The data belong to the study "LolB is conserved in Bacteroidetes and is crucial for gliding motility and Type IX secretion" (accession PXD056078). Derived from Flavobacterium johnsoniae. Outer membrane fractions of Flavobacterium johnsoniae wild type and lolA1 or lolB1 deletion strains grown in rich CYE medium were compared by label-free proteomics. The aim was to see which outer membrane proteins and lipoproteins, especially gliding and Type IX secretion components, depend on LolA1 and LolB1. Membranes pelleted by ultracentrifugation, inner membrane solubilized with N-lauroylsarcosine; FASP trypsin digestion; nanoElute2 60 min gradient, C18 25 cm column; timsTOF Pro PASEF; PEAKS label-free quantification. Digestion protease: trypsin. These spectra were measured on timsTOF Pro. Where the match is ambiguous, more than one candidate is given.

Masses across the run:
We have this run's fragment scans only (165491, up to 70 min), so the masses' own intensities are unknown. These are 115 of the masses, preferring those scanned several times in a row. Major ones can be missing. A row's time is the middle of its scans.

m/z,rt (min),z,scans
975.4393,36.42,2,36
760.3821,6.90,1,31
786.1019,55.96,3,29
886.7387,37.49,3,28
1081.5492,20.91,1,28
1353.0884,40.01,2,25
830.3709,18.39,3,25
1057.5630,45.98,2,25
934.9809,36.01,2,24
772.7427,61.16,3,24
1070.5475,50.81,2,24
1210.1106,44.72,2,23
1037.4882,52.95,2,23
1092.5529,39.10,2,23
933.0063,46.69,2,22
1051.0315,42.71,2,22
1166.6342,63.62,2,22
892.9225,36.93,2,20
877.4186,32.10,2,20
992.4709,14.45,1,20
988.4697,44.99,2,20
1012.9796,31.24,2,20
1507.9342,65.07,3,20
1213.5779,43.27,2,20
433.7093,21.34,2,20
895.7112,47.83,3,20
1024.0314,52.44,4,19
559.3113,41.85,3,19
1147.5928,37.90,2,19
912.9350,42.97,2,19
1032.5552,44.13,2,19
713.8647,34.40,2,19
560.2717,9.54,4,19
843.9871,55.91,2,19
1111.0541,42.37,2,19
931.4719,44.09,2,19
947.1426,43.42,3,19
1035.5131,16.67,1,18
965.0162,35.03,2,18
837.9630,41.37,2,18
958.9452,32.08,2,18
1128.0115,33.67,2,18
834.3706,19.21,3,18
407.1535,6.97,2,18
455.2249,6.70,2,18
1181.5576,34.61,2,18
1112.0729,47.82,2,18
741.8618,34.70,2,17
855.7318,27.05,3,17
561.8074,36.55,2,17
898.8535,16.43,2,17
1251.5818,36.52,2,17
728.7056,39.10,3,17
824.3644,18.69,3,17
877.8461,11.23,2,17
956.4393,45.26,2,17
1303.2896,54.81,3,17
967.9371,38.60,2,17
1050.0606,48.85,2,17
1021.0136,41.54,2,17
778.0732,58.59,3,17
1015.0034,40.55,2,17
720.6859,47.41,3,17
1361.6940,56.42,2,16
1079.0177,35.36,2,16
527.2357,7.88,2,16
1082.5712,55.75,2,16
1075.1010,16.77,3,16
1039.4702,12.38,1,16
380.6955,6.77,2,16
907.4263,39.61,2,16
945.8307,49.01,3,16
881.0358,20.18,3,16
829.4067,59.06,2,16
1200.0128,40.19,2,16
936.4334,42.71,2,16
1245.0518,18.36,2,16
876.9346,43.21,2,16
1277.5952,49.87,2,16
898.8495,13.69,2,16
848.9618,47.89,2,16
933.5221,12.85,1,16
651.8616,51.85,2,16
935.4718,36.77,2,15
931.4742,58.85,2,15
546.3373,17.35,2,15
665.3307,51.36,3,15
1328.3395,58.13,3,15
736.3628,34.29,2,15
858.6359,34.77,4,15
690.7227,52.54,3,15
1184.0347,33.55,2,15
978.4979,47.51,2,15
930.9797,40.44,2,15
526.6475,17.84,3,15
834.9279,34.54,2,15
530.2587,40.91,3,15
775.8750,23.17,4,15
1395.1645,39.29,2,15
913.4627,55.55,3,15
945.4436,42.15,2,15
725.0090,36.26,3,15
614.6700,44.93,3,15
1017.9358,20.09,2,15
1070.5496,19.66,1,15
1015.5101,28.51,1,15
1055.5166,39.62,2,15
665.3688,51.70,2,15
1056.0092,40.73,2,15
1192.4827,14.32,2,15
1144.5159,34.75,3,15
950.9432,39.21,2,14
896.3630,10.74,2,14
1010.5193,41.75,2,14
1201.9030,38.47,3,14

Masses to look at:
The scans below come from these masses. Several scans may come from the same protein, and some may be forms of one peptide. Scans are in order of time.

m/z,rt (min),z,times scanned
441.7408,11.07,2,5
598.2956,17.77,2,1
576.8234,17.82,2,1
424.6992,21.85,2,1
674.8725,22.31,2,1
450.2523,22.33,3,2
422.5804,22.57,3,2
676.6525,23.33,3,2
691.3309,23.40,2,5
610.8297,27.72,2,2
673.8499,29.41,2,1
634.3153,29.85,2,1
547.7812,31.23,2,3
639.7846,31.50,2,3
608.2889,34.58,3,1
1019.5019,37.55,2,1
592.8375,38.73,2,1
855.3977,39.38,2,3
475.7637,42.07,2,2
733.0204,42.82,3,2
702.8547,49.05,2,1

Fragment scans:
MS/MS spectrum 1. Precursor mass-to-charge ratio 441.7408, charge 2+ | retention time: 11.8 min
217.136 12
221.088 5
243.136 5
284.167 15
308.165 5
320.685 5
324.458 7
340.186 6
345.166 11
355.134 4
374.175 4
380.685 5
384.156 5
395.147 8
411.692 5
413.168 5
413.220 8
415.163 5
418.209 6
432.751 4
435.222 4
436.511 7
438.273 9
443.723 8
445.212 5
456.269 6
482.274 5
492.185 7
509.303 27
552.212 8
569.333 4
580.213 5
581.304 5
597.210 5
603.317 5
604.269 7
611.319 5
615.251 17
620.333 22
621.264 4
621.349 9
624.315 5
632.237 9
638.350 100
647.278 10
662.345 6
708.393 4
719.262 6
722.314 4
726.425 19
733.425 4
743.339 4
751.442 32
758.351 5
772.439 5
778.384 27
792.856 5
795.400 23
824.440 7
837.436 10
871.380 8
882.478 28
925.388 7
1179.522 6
Proposed peptide: MIEAYKK
Match confidence: 0.98
Protein: DUF2314 domain-containing protein (Fjoh_4681, A5FAU7)
Fragment assignments:
- 438.273: y_3
- 509.303: y_4
- 638.350: y_5
- 751.442: y_6
- 374.175: b_3
- 445.212: b_4
- 620.333: y_5-H2O
- 733.425: y_6-H2O
- 217.136: a_2
- 882.478: prec

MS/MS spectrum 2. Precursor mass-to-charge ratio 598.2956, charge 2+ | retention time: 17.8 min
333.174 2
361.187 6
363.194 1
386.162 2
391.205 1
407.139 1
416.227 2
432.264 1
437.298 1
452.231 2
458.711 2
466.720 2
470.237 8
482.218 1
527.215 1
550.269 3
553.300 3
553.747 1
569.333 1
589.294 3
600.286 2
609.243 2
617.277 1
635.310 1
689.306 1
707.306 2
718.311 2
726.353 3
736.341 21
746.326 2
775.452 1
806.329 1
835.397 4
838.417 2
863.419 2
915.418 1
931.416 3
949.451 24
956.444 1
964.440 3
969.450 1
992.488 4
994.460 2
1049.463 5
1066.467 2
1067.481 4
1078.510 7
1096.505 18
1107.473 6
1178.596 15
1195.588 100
Proposed peptide: VFNVHEHEGK
Match confidence: 0.99
Protein: Membrane protein YfhO (Fjoh_2424, A5FH64)
Fragment assignments:
- 333.174: y_3
- 470.237: y_4
- 736.341: y_6
- 835.397: y_7
- 949.451: y_8
- 1096.505: y_9
- 361.187: b_3
- 726.353: b_6
- 863.419: b_7
- 1049.463: b_9
- 452.231: y_4-H2O
- 466.720: y_8-NH3++
- 1078.510: y_9-H2O
- 589.294: prec-H2O++
- 1195.588: prec

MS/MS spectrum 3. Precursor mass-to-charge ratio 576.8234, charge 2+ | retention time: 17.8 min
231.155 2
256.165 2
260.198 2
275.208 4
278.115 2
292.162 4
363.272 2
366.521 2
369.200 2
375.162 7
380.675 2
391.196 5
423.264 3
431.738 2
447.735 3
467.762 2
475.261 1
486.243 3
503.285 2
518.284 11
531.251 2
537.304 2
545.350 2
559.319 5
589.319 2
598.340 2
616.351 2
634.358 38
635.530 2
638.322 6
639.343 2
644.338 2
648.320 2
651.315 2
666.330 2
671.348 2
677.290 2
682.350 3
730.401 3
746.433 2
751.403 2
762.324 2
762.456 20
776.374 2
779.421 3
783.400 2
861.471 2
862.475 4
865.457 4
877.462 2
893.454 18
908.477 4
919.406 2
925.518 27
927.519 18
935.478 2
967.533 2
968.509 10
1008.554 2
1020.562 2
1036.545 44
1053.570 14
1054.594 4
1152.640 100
Proposed peptide: VQYKPNYIK
Match confidence: 0.99
Protein: Membrane protein YfhO (Fjoh_2424, A5FH64)
Fragment assignments:
- 260.198: y_2
- 423.264: y_3
- 537.304: y_4
- 634.358: y_5
- 762.456: y_6
- 925.518: y_7
- 1053.570: y_8
- 391.196: b_3
- 616.351: b_5
- 730.401: b_6
- 893.454: b_7
- 908.477: y_7-NH3
- 1036.545: y_8-NH3
- 598.340: b_5-H2O
- 865.457: a_7
- 1152.640: prec
- 278.115: internal NY

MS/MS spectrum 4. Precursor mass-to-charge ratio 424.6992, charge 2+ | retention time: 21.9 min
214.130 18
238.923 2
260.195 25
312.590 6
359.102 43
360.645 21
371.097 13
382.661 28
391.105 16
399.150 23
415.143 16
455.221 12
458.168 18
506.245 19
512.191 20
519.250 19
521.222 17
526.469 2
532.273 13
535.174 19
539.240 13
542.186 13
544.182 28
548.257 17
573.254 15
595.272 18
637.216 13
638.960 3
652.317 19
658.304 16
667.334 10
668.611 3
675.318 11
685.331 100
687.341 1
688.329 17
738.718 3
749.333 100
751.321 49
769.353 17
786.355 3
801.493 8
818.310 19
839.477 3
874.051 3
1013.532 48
Proposed peptide: not identified

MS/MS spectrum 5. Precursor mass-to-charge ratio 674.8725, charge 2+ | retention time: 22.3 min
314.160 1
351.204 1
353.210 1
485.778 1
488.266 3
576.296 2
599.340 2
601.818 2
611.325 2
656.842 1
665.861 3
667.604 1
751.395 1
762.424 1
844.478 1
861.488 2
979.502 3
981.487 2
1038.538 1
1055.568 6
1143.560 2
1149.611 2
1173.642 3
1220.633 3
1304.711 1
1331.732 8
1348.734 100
Proposed peptide: KAGLGTAYVHGFK
Match confidence: 0.99
Protein: Dolichol-phosphate mannosyltransferase (SAMN05444388_11176, A0A1M5TCZ8)
Fragment assignments:
- 351.204: y_3
- 488.266: y_4
- 979.502: y_9
- 1149.611: y_11
- 1220.633: y_12
- 762.424: b_8
- 861.488: b_9
- 1055.568: b_11
- 601.818: b_12++
- 1038.538: b_11-NH3
- 665.861: prec-H2O++
- 1348.734: prec

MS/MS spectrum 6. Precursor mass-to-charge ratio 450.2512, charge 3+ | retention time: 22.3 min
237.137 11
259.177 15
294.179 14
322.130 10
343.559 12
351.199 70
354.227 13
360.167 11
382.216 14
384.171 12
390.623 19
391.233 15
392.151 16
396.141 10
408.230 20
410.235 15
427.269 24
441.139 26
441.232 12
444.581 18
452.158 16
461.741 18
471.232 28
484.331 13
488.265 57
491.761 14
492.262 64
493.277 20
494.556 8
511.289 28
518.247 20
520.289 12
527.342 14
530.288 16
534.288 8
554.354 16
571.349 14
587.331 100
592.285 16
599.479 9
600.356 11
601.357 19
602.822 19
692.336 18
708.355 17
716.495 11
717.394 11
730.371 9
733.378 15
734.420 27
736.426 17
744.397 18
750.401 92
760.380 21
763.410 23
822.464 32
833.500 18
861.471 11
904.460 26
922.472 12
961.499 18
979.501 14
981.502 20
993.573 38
The same neutral mass as scan 5, at another charge and at about the same time. Recurring here: that scan's b_9, y_3, y_4 and y_9.
Proposed peptide: KAGLGTAYVHGFK
Match confidence: 0.99
Protein: Dolichol-phosphate mannosyltransferase (SAMN05444388_11176, A0A1M5TCZ8)
Fragment assignments:
- 294.179: y_2
- 351.199: y_3
- 488.265: y_4
- 587.331: y_5
- 750.401: y_6
- 922.472: y_8
- 461.741: y_8++
- 979.501: y_9
- 427.269: b_5
- 861.471: b_9
- 471.232: y_4-NH3
- 733.378: y_6-NH3
- 904.460: y_8-H2O
- 961.499: y_9-H2O
- 410.235: b_5-NH3
- 511.289: b_6-NH3
- 744.397: b_8-H2O
- 981.502: b_10-NH3
- 444.581: prec-NH3+++

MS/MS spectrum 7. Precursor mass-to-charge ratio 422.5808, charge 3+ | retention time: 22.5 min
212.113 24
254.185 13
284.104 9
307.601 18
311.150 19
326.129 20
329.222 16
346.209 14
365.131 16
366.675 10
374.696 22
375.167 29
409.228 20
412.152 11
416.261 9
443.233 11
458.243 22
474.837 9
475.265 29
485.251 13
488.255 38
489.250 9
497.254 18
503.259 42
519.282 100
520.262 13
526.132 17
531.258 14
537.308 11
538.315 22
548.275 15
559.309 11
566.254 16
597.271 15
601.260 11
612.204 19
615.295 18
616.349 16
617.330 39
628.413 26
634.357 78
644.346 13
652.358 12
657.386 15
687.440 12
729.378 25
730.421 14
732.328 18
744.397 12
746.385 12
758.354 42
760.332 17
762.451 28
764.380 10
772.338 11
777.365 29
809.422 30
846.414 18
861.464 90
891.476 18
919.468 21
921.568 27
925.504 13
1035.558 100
Relative to scan 3, the neutral mass is about 113.09 Da heavier. Recurring here: scan 3's y_4, y_5, y_6 and y_7.
Proposed peptide: LVQYKPNYIK
Match confidence: 0.90
Protein: Membrane protein YfhO (Fjoh_2424, A5FH64)
Fragment assignments:
- 537.308: y_4
- 634.357: y_5
- 762.451: y_6
- 925.504: y_7
- 617.330: y_5-NH3

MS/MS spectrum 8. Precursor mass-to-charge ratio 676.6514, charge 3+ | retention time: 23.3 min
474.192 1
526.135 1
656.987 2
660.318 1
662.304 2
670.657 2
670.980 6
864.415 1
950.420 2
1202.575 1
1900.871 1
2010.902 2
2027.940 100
Proposed peptide: no reliable match

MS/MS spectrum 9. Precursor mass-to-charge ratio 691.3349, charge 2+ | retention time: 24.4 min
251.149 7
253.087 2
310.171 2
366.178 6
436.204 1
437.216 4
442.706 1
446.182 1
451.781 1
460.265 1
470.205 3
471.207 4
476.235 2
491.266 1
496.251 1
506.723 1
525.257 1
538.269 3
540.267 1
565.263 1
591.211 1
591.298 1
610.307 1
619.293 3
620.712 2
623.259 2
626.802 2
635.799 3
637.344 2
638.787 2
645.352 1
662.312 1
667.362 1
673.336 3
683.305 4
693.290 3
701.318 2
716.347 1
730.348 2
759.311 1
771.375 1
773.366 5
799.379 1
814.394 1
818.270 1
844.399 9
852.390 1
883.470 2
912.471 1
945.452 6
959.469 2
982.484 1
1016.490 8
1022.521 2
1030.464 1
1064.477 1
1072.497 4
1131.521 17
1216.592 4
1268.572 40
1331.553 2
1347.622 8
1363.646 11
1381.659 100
Proposed peptide: IHDATAGFVC[+57.0215]YK
Match confidence: 0.99
Protein: Dolichol-phosphate mannosyltransferase (SAMN05444388_11176, A0A1M5TCZ8)
Fragment assignments:
- 310.171: y_2
- 470.205: y_3
- 716.347: y_5
- 773.366: y_6
- 844.399: y_7
- 945.452: y_8
- 1016.490: y_9
- 1131.521: y_10
- 1268.572: y_11
- 251.149: b_2
- 366.178: b_3
- 437.216: b_4
- 538.269: b_5
- 912.471: b_9
- 1072.497: b_10
- 591.298: b_6-H2O
- 1381.659: prec

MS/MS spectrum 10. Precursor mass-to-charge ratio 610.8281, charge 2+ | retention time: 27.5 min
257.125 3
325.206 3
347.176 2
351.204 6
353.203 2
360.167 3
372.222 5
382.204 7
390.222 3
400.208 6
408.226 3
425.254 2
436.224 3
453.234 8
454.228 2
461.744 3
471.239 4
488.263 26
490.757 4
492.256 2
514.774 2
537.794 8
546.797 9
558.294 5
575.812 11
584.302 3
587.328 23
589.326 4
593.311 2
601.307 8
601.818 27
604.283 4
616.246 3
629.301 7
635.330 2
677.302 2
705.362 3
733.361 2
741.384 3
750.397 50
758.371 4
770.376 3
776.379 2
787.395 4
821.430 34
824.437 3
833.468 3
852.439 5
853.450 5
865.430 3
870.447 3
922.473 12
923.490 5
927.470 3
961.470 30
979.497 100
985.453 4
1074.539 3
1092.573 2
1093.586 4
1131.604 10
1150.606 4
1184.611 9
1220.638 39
Relative to scan 5, this peptide measures about 128.09 Da lighter. The peaks in common include scan 5's y_3, y_4 and y_9. Moved by the same mass: scan 5's b_11 to 927.470 (b_10 here).
Proposed peptide: AGLGTAYVHGFK
Match confidence: 0.99
Protein: Dolichol-phosphate mannosyltransferase (SAMN05444388_11176, A0A1M5TCZ8)
Fragment assignments:
- 351.204: y_3
- 488.263: y_4
- 587.328: y_5
- 750.397: y_6
- 821.430: y_7
- 922.473: y_8
- 461.744: y_8++
- 979.497: y_9
- 1092.573: y_10
- 546.797: y_10++
- 870.447: b_9
- 927.470: b_10
- 1074.539: b_11
- 471.239: y_4-NH3
- 733.361: y_6-NH3
- 453.234: y_8-NH3++
- 537.794: y_10-H2O++
- 1131.604: y_11-H2O
- 382.204: b_5-H2O
- 852.439: b_9-H2O
- 601.818: prec-H2O++
- 1220.638: prec
- 853.450: b_9-H2O iso1

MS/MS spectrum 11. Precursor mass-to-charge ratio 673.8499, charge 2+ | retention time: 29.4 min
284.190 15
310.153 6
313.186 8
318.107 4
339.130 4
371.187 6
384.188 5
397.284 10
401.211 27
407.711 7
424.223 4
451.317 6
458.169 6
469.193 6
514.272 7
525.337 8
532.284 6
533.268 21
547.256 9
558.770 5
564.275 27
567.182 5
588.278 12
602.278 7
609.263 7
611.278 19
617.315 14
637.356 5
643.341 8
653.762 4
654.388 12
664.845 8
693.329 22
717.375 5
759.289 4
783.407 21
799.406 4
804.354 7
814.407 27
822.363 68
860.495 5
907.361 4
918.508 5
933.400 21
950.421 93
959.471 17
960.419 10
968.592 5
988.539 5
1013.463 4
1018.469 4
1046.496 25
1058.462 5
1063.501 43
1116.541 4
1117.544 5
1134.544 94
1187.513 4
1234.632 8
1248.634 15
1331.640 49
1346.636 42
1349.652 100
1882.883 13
Proposed peptide: VIALQEEYPER
Match confidence: 0.99
Protein: Dolichol-phosphate mannosyltransferase (SAMN05444388_11176, A0A1M5TCZ8)
Fragment assignments:
- 401.211: y_3
- 564.275: y_4
- 693.329: y_5
- 822.363: y_6
- 950.421: y_7
- 1063.501: y_8
- 1134.544: y_9
- 397.284: b_4
- 525.337: b_5
- 654.388: b_6
- 384.188: y_3-NH3
- 547.256: y_4-NH3
- 804.354: y_6-H2O
- 933.400: y_7-NH3
- 1046.496: y_8-NH3
- 1116.541: y_9-H2O
- 558.770: y_9-H2O++
- 637.356: b_6-NH3
- 664.845: prec-H2O++
- 313.186: internal ALQ
- 1117.544: y_9-H2O iso1

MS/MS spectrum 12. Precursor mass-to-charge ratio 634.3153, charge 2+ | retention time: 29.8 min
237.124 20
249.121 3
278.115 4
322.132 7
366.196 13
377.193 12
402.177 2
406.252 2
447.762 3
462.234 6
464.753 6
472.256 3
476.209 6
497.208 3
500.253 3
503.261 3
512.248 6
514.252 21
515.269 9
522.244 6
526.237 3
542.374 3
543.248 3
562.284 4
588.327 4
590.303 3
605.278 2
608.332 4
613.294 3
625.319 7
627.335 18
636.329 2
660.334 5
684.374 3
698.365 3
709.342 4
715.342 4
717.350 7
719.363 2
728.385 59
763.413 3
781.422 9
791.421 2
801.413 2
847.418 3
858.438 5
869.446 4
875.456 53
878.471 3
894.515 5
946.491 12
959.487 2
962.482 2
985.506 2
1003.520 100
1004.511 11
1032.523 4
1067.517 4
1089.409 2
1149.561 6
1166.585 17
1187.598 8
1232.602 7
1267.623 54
Proposed peptide: TYGAFTIHAMR
Match confidence: 0.99
Protein: DUF2314 domain-containing protein (Fjoh_4681, A5FAU7)
Fragment assignments:
- 377.193: y_3
- 514.252: y_4
- 627.335: y_5
- 728.385: y_6
- 875.456: y_7
- 946.491: y_8
- 1003.520: y_9
- 1166.585: y_10
- 962.482: b_9
- 858.438: y_7-NH3
- 464.753: y_8-H2O++
- 985.506: y_9-H2O
- 1149.561: y_10-NH3
- 522.244: b_5-H2O
- 237.124: a_2
- 625.319: prec-H2O++
- 1267.623: prec
- 249.121: internal FT

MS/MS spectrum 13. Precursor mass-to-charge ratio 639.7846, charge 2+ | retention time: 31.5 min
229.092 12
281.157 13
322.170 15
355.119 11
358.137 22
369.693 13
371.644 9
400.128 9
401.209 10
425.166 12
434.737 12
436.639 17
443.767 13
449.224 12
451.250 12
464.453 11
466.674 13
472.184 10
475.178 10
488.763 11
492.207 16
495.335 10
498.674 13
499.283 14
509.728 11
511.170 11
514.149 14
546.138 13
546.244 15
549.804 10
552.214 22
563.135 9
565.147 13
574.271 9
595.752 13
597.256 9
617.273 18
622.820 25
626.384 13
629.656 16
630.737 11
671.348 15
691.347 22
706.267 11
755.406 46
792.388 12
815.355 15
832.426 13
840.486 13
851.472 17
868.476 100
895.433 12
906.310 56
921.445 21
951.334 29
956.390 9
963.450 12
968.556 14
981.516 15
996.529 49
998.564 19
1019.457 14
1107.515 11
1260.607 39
Proposed peptide: unidentified

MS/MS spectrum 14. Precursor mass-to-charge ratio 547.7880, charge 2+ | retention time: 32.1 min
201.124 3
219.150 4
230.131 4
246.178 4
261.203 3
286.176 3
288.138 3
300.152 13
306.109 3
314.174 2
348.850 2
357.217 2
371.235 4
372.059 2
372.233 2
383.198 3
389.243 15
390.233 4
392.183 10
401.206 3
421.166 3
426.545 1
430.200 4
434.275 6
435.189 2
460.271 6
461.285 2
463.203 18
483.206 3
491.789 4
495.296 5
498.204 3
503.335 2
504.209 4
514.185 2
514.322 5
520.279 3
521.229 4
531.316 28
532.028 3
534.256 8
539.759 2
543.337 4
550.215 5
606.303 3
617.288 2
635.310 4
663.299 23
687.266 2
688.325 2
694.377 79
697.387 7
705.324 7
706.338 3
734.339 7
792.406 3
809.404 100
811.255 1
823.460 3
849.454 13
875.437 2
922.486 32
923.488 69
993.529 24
Proposed peptide: TALDYAAELK
Match confidence: 0.99
Protein: DUF2314 domain-containing protein (Fjoh_4681, A5FAU7)
Fragment assignments:
- 389.243: y_3
- 460.271: y_4
- 531.316: y_5
- 694.377: y_6
- 809.404: y_7
- 922.486: y_8
- 993.529: y_9
- 286.176: b_3
- 401.206: b_4
- 635.310: b_6
- 706.338: b_7
- 371.235: y_3-H2O
- 383.198: b_4-H2O
- 617.288: b_6-H2O
- 688.325: b_7-H2O
- 392.183: internal LDY
- 435.189: internal YAAE

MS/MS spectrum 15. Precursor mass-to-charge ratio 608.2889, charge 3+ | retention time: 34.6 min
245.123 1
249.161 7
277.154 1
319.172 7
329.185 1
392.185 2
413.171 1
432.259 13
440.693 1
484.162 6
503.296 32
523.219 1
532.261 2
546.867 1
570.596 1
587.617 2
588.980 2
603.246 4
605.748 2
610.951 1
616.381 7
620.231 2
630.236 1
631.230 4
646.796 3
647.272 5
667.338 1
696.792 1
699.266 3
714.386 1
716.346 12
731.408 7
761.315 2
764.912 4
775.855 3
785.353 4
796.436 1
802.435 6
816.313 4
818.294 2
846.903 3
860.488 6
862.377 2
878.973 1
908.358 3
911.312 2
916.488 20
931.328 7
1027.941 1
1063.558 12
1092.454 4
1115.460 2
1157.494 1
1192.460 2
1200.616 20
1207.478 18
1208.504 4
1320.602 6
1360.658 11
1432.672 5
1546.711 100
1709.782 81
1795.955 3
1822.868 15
Proposed peptide: LYDAC[+57.0215]HFGGADLAIGSR
Match confidence: 0.99
Protein: Dolichol-phosphate mannosyltransferase (SAMN05444388_11176, A0A1M5TCZ8)
Fragment assignments:
- 319.172: y_3
- 432.259: y_4
- 503.296: y_5
- 616.381: y_6
- 731.408: y_7
- 802.435: y_8
- 916.488: y_10
- 1063.558: y_11
- 1200.616: y_12
- 1360.658: y_13
- 716.346: y_14++
- 1546.711: y_15
- 1709.782: y_16
- 570.596: y_16+++
- 277.154: b_2
- 392.185: b_3
- 1092.454: b_10
- 1207.478: b_11
- 245.123: y_2-NH3
- 714.386: y_7-NH3
- 249.161: a_2
- 1822.868: prec
- 329.185: internal AIGS
- 484.162: internal DAC[+57.0215]H

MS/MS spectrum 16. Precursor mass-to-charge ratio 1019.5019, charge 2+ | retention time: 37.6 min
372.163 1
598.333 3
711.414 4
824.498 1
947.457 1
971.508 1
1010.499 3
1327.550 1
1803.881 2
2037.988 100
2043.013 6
Proposed peptide: SFHLLIIDDNSPDHTADK
Match confidence: 0.90
Protein: Dolichol-phosphate mannosyltransferase (SAMN05444388_11176, A0A1M5TCZ8)
Fragment assignments:
- 1327.550: y_12
- 1803.881: y_16
- 372.163: b_3
- 598.333: b_5
- 711.414: b_6
- 824.498: b_7
- 1010.499: prec-H2O++

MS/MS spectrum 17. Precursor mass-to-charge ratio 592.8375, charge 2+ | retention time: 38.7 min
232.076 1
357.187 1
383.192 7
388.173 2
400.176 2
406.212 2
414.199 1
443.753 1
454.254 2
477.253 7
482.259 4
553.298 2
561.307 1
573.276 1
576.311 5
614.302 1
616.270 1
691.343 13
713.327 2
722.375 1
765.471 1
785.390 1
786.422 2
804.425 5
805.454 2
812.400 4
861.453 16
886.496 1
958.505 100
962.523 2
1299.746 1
Proposed peptide: IIPGLDVAC[+57.0215]VK
Match confidence: 0.99
Protein: DUF2314 domain-containing protein (Fjoh_4681, A5FAU7)
Fragment assignments:
- 406.212: y_3
- 477.253: y_4
- 576.311: y_5
- 691.343: y_6
- 804.425: y_7
- 861.453: y_8
- 958.505: y_9
- 786.422: y_7-H2O
- 232.076: internal AC[+57.0215]
- 383.192: internal PGLD
- 482.259: internal PGLDV
- 553.298: internal PGLDVA

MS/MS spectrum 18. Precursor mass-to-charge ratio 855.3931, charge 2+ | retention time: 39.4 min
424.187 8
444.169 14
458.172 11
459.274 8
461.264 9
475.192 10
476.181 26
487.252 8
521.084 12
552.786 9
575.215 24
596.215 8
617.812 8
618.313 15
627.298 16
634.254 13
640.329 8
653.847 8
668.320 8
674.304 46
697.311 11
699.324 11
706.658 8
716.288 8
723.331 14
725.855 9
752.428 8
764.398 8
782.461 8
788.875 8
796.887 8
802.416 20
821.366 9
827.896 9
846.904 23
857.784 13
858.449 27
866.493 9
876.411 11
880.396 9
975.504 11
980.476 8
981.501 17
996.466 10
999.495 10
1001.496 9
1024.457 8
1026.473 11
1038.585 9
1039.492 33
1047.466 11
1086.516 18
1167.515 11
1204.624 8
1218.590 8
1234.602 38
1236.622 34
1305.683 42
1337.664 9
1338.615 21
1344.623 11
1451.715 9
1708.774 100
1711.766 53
Proposed peptide: MENTPIFFADGENPK
Match confidence: 0.90
Protein: DUF2314 domain-containing protein (Fjoh_4681, A5FAU7)
Fragment assignments:
- 487.252: y_4
- 1024.457: y_9
- 1234.602: y_11
- 617.812: y_11++
- 668.320: y_12++
- 476.181: b_4
- 458.172: b_4-H2O

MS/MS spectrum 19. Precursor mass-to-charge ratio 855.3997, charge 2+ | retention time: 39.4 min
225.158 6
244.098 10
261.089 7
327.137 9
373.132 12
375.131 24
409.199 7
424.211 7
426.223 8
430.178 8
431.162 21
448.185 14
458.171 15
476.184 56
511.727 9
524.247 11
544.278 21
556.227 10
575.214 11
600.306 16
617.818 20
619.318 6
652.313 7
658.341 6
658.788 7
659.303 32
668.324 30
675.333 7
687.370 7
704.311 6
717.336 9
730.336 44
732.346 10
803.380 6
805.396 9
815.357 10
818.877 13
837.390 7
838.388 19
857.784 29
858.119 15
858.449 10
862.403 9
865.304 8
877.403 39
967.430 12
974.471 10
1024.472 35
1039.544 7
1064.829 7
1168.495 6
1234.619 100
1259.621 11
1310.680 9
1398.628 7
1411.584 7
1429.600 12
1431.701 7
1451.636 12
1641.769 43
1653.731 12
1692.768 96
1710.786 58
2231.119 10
The same precursor as scan 18 and at about the same time. The peaks in common include that scan's b_4, y_9, y_11, y_11++ and y_12++.
Proposed peptide: MENTPIFFADGENPK
Match confidence: 0.99
Protein: DUF2314 domain-containing protein (Fjoh_4681, A5FAU7)
Fragment assignments:
- 544.278: y_5
- 659.303: y_6
- 730.336: y_7
- 877.403: y_8
- 1024.472: y_9
- 1234.619: y_11
- 617.818: y_11++
- 668.324: y_12++
- 261.089: b_2
- 375.131: b_3
- 476.184: b_4
- 1431.701: y_13-H2O
- 458.171: b_4-H2O
- 448.185: a_4
- 373.132: internal ADGE

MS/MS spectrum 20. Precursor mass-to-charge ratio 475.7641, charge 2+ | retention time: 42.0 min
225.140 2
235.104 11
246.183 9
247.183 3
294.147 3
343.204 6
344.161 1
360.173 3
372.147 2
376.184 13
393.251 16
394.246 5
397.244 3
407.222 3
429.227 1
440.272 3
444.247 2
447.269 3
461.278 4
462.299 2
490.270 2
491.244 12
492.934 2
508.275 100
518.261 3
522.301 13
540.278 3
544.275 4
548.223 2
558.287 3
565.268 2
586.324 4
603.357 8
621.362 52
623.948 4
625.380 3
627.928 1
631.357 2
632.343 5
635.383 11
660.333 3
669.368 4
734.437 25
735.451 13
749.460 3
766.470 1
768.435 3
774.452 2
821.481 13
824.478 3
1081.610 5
Proposed peptide: ESLIDFVK
Match confidence: 0.99
Protein: DUF2314 domain-containing protein (Fjoh_4681, A5FAU7)
Fragment assignments:
- 246.183: y_2
- 393.251: y_3
- 508.275: y_4
- 621.362: y_5
- 734.437: y_6
- 821.481: y_7
- 558.287: b_5
- 490.270: y_4-H2O
- 491.244: y_4-NH3
- 603.357: y_5-H2O

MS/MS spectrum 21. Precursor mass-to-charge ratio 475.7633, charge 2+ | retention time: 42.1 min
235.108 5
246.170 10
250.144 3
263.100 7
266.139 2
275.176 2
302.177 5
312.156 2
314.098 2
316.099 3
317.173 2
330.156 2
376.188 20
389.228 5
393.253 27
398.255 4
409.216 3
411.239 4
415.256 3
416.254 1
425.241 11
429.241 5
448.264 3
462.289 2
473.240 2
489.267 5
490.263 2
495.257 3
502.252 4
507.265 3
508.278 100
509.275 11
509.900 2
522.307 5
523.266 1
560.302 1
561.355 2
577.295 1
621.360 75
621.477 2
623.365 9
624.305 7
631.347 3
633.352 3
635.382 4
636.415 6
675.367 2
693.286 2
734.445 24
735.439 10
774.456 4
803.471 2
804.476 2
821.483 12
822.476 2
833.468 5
Same precursor as scan 20 and at about the same time. The peaks in common include that scan's y_3, y_4, y_5, y_6 and y_7.
Proposed peptide: ESLIDFVK
Match confidence: 0.99
Protein: DUF2314 domain-containing protein (Fjoh_4681, A5FAU7)
Fragment assignments:
- 393.253: y_3
- 508.278: y_4
- 621.360: y_5
- 734.445: y_6
- 821.483: y_7
- 411.239: y_7++
- 490.263: y_4-H2O
- 803.471: y_7-H2O
- 312.156: b_3-H2O
- 425.241: b_4-H2O
- 302.177: a_3
- 376.188: internal IDF

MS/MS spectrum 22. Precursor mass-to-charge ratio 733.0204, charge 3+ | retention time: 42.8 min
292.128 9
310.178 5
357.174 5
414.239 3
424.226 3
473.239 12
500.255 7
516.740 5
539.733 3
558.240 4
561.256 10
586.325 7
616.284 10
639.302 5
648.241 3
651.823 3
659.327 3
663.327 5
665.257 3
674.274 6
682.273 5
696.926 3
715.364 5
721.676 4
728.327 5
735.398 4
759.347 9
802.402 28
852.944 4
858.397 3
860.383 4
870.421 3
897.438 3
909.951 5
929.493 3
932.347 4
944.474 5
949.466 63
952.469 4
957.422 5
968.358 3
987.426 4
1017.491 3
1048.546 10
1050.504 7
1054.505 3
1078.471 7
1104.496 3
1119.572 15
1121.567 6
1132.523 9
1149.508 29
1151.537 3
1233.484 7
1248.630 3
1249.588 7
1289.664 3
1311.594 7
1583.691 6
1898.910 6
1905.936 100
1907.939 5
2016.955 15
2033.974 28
Proposed peptide: YQSDNGKDGLAVFSEIYYK
Match confidence: 0.99
Protein: Membrane protein YfhO (Fjoh_2424, A5FH64)
Fragment assignments:
- 310.178: y_2
- 473.239: y_3
- 586.325: y_4
- 715.364: y_5
- 802.402: y_6
- 949.466: y_7
- 1048.546: y_8
- 1119.572: y_9
- 1289.664: y_11
- 909.951: y_16++
- 1905.936: y_17
- 2033.974: y_18
- 1017.491: y_18++
- 292.128: b_2
- 665.257: b_6
- 1078.471: b_10
- 539.733: b_10++
- 1149.508: b_11
- 944.474: y_17-H2O++
- 2016.955: y_18-NH3
- 616.284: b_12-NH3++
- 357.174: internal DGLA

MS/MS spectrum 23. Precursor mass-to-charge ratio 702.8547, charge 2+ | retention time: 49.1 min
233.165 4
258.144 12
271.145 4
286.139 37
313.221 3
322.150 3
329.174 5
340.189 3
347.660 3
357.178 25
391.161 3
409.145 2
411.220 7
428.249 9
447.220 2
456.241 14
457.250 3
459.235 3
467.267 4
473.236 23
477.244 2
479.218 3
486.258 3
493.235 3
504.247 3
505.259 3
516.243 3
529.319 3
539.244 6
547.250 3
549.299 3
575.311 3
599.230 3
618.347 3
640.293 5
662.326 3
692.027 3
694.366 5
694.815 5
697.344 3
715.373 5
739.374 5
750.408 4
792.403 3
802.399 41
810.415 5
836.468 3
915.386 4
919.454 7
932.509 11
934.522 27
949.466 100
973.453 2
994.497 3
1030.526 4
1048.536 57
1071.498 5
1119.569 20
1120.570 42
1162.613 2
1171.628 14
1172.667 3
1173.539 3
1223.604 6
Compared with scan 22, the neutral mass is about 792.34 Da lighter. The peaks in common include scan 22's y_3, y_5, y_6, y_7, y_8 and y_9.
Proposed peptide: DGLAVFSEIYYK
Match confidence: 0.99
Protein: Membrane protein YfhO (Fjoh_2424, A5FH64)
Fragment assignments:
- 473.236: y_3
- 715.373: y_5
- 802.399: y_6
- 949.466: y_7
- 1048.536: y_8
- 1119.569: y_9
- 286.139: b_3
- 357.178: b_4
- 456.241: b_5
- 1030.526: y_8-H2O
- 258.144: a_3
- 428.249: a_5

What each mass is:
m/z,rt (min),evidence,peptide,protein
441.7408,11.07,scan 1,MIEAYKK,DUF2314 domain-containing protein (A5FAU7)
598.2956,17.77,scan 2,VFNVHEHEGK,Membrane protein YfhO (A5FH64)
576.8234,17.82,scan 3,VQYKPNYIK,Membrane protein YfhO (A5FH64)
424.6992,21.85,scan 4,unknown,-
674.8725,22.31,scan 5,KAGLGTAYVHGFK,Dolichol-phosphate mannosyltransferase (A0A1M5TCZ8)
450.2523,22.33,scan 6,KAGLGTAYVHGFK,Dolichol-phosphate mannosyltransferase (A0A1M5TCZ8)
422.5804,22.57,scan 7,LVQYKPNYIK,Membrane protein YfhO (A5FH64)
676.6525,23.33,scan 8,unknown,-
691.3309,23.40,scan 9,IHDATAGFVC[+57.0215]YK,Dolichol-phosphate mannosyltransferase (A0A1M5TCZ8)
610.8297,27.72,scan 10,AGLGTAYVHGFK,Dolichol-phosphate mannosyltransferase (A0A1M5TCZ8)
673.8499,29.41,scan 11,VIALQEEYPER,Dolichol-phosphate mannosyltransferase (A0A1M5TCZ8)
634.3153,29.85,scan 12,TYGAFTIHAMR,DUF2314 domain-containing protein (A5FAU7)
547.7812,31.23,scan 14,TALDYAAELK,DUF2314 domain-containing protein (A5FAU7)
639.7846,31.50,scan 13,unknown,-
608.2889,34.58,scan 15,LYDAC[+57.0215]HFGGADLAIGSR,Dolichol-phosphate mannosyltransferase (A0A1M5TCZ8)
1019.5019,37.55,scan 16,SFHLLIIDDNSPDHTADK,Dolichol-phosphate mannosyltransferase (A0A1M5TCZ8)
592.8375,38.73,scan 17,IIPGLDVAC[+57.0215]VK,DUF2314 domain-containing protein (A5FAU7)
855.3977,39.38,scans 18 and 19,MENTPIFFADGENPK,DUF2314 domain-containing protein (A5FAU7)
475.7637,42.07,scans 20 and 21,ESLIDFVK,DUF2314 domain-containing protein (A5FAU7)
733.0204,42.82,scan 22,YQSDNGKDGLAVFSEIYYK,Membrane protein YfhO (A5FH64)
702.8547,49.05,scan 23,DGLAVFSEIYYK,Membrane protein YfhO (A5FH64)

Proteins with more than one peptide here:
- Scans 1, 12, 14, 17, 18, 19, 20 and 21: 6 peptides of DUF2314 domain-containing protein (Fjoh_4681, A5FAU7). These scans cover residues 1-22, 41-51, 117-127, 176-183 and 231-240 of its 249 residues.
- Scans 2, 3, 7, 22 and 23: 5 peptides of Membrane protein YfhO (Fjoh_2424, A5FH64). These scans cover residues 681-690 and 708-736 of its 812 residues.
- Scans 5, 6, 9, 10, 11, 15 and 16: 6 peptides of Dolichol-phosphate mannosyltransferase (SAMN05444388_11176, A0A1M5TCZ8). These scans cover residues 30-58, 67-79, 106-122 and 155-166 of its 241 residues.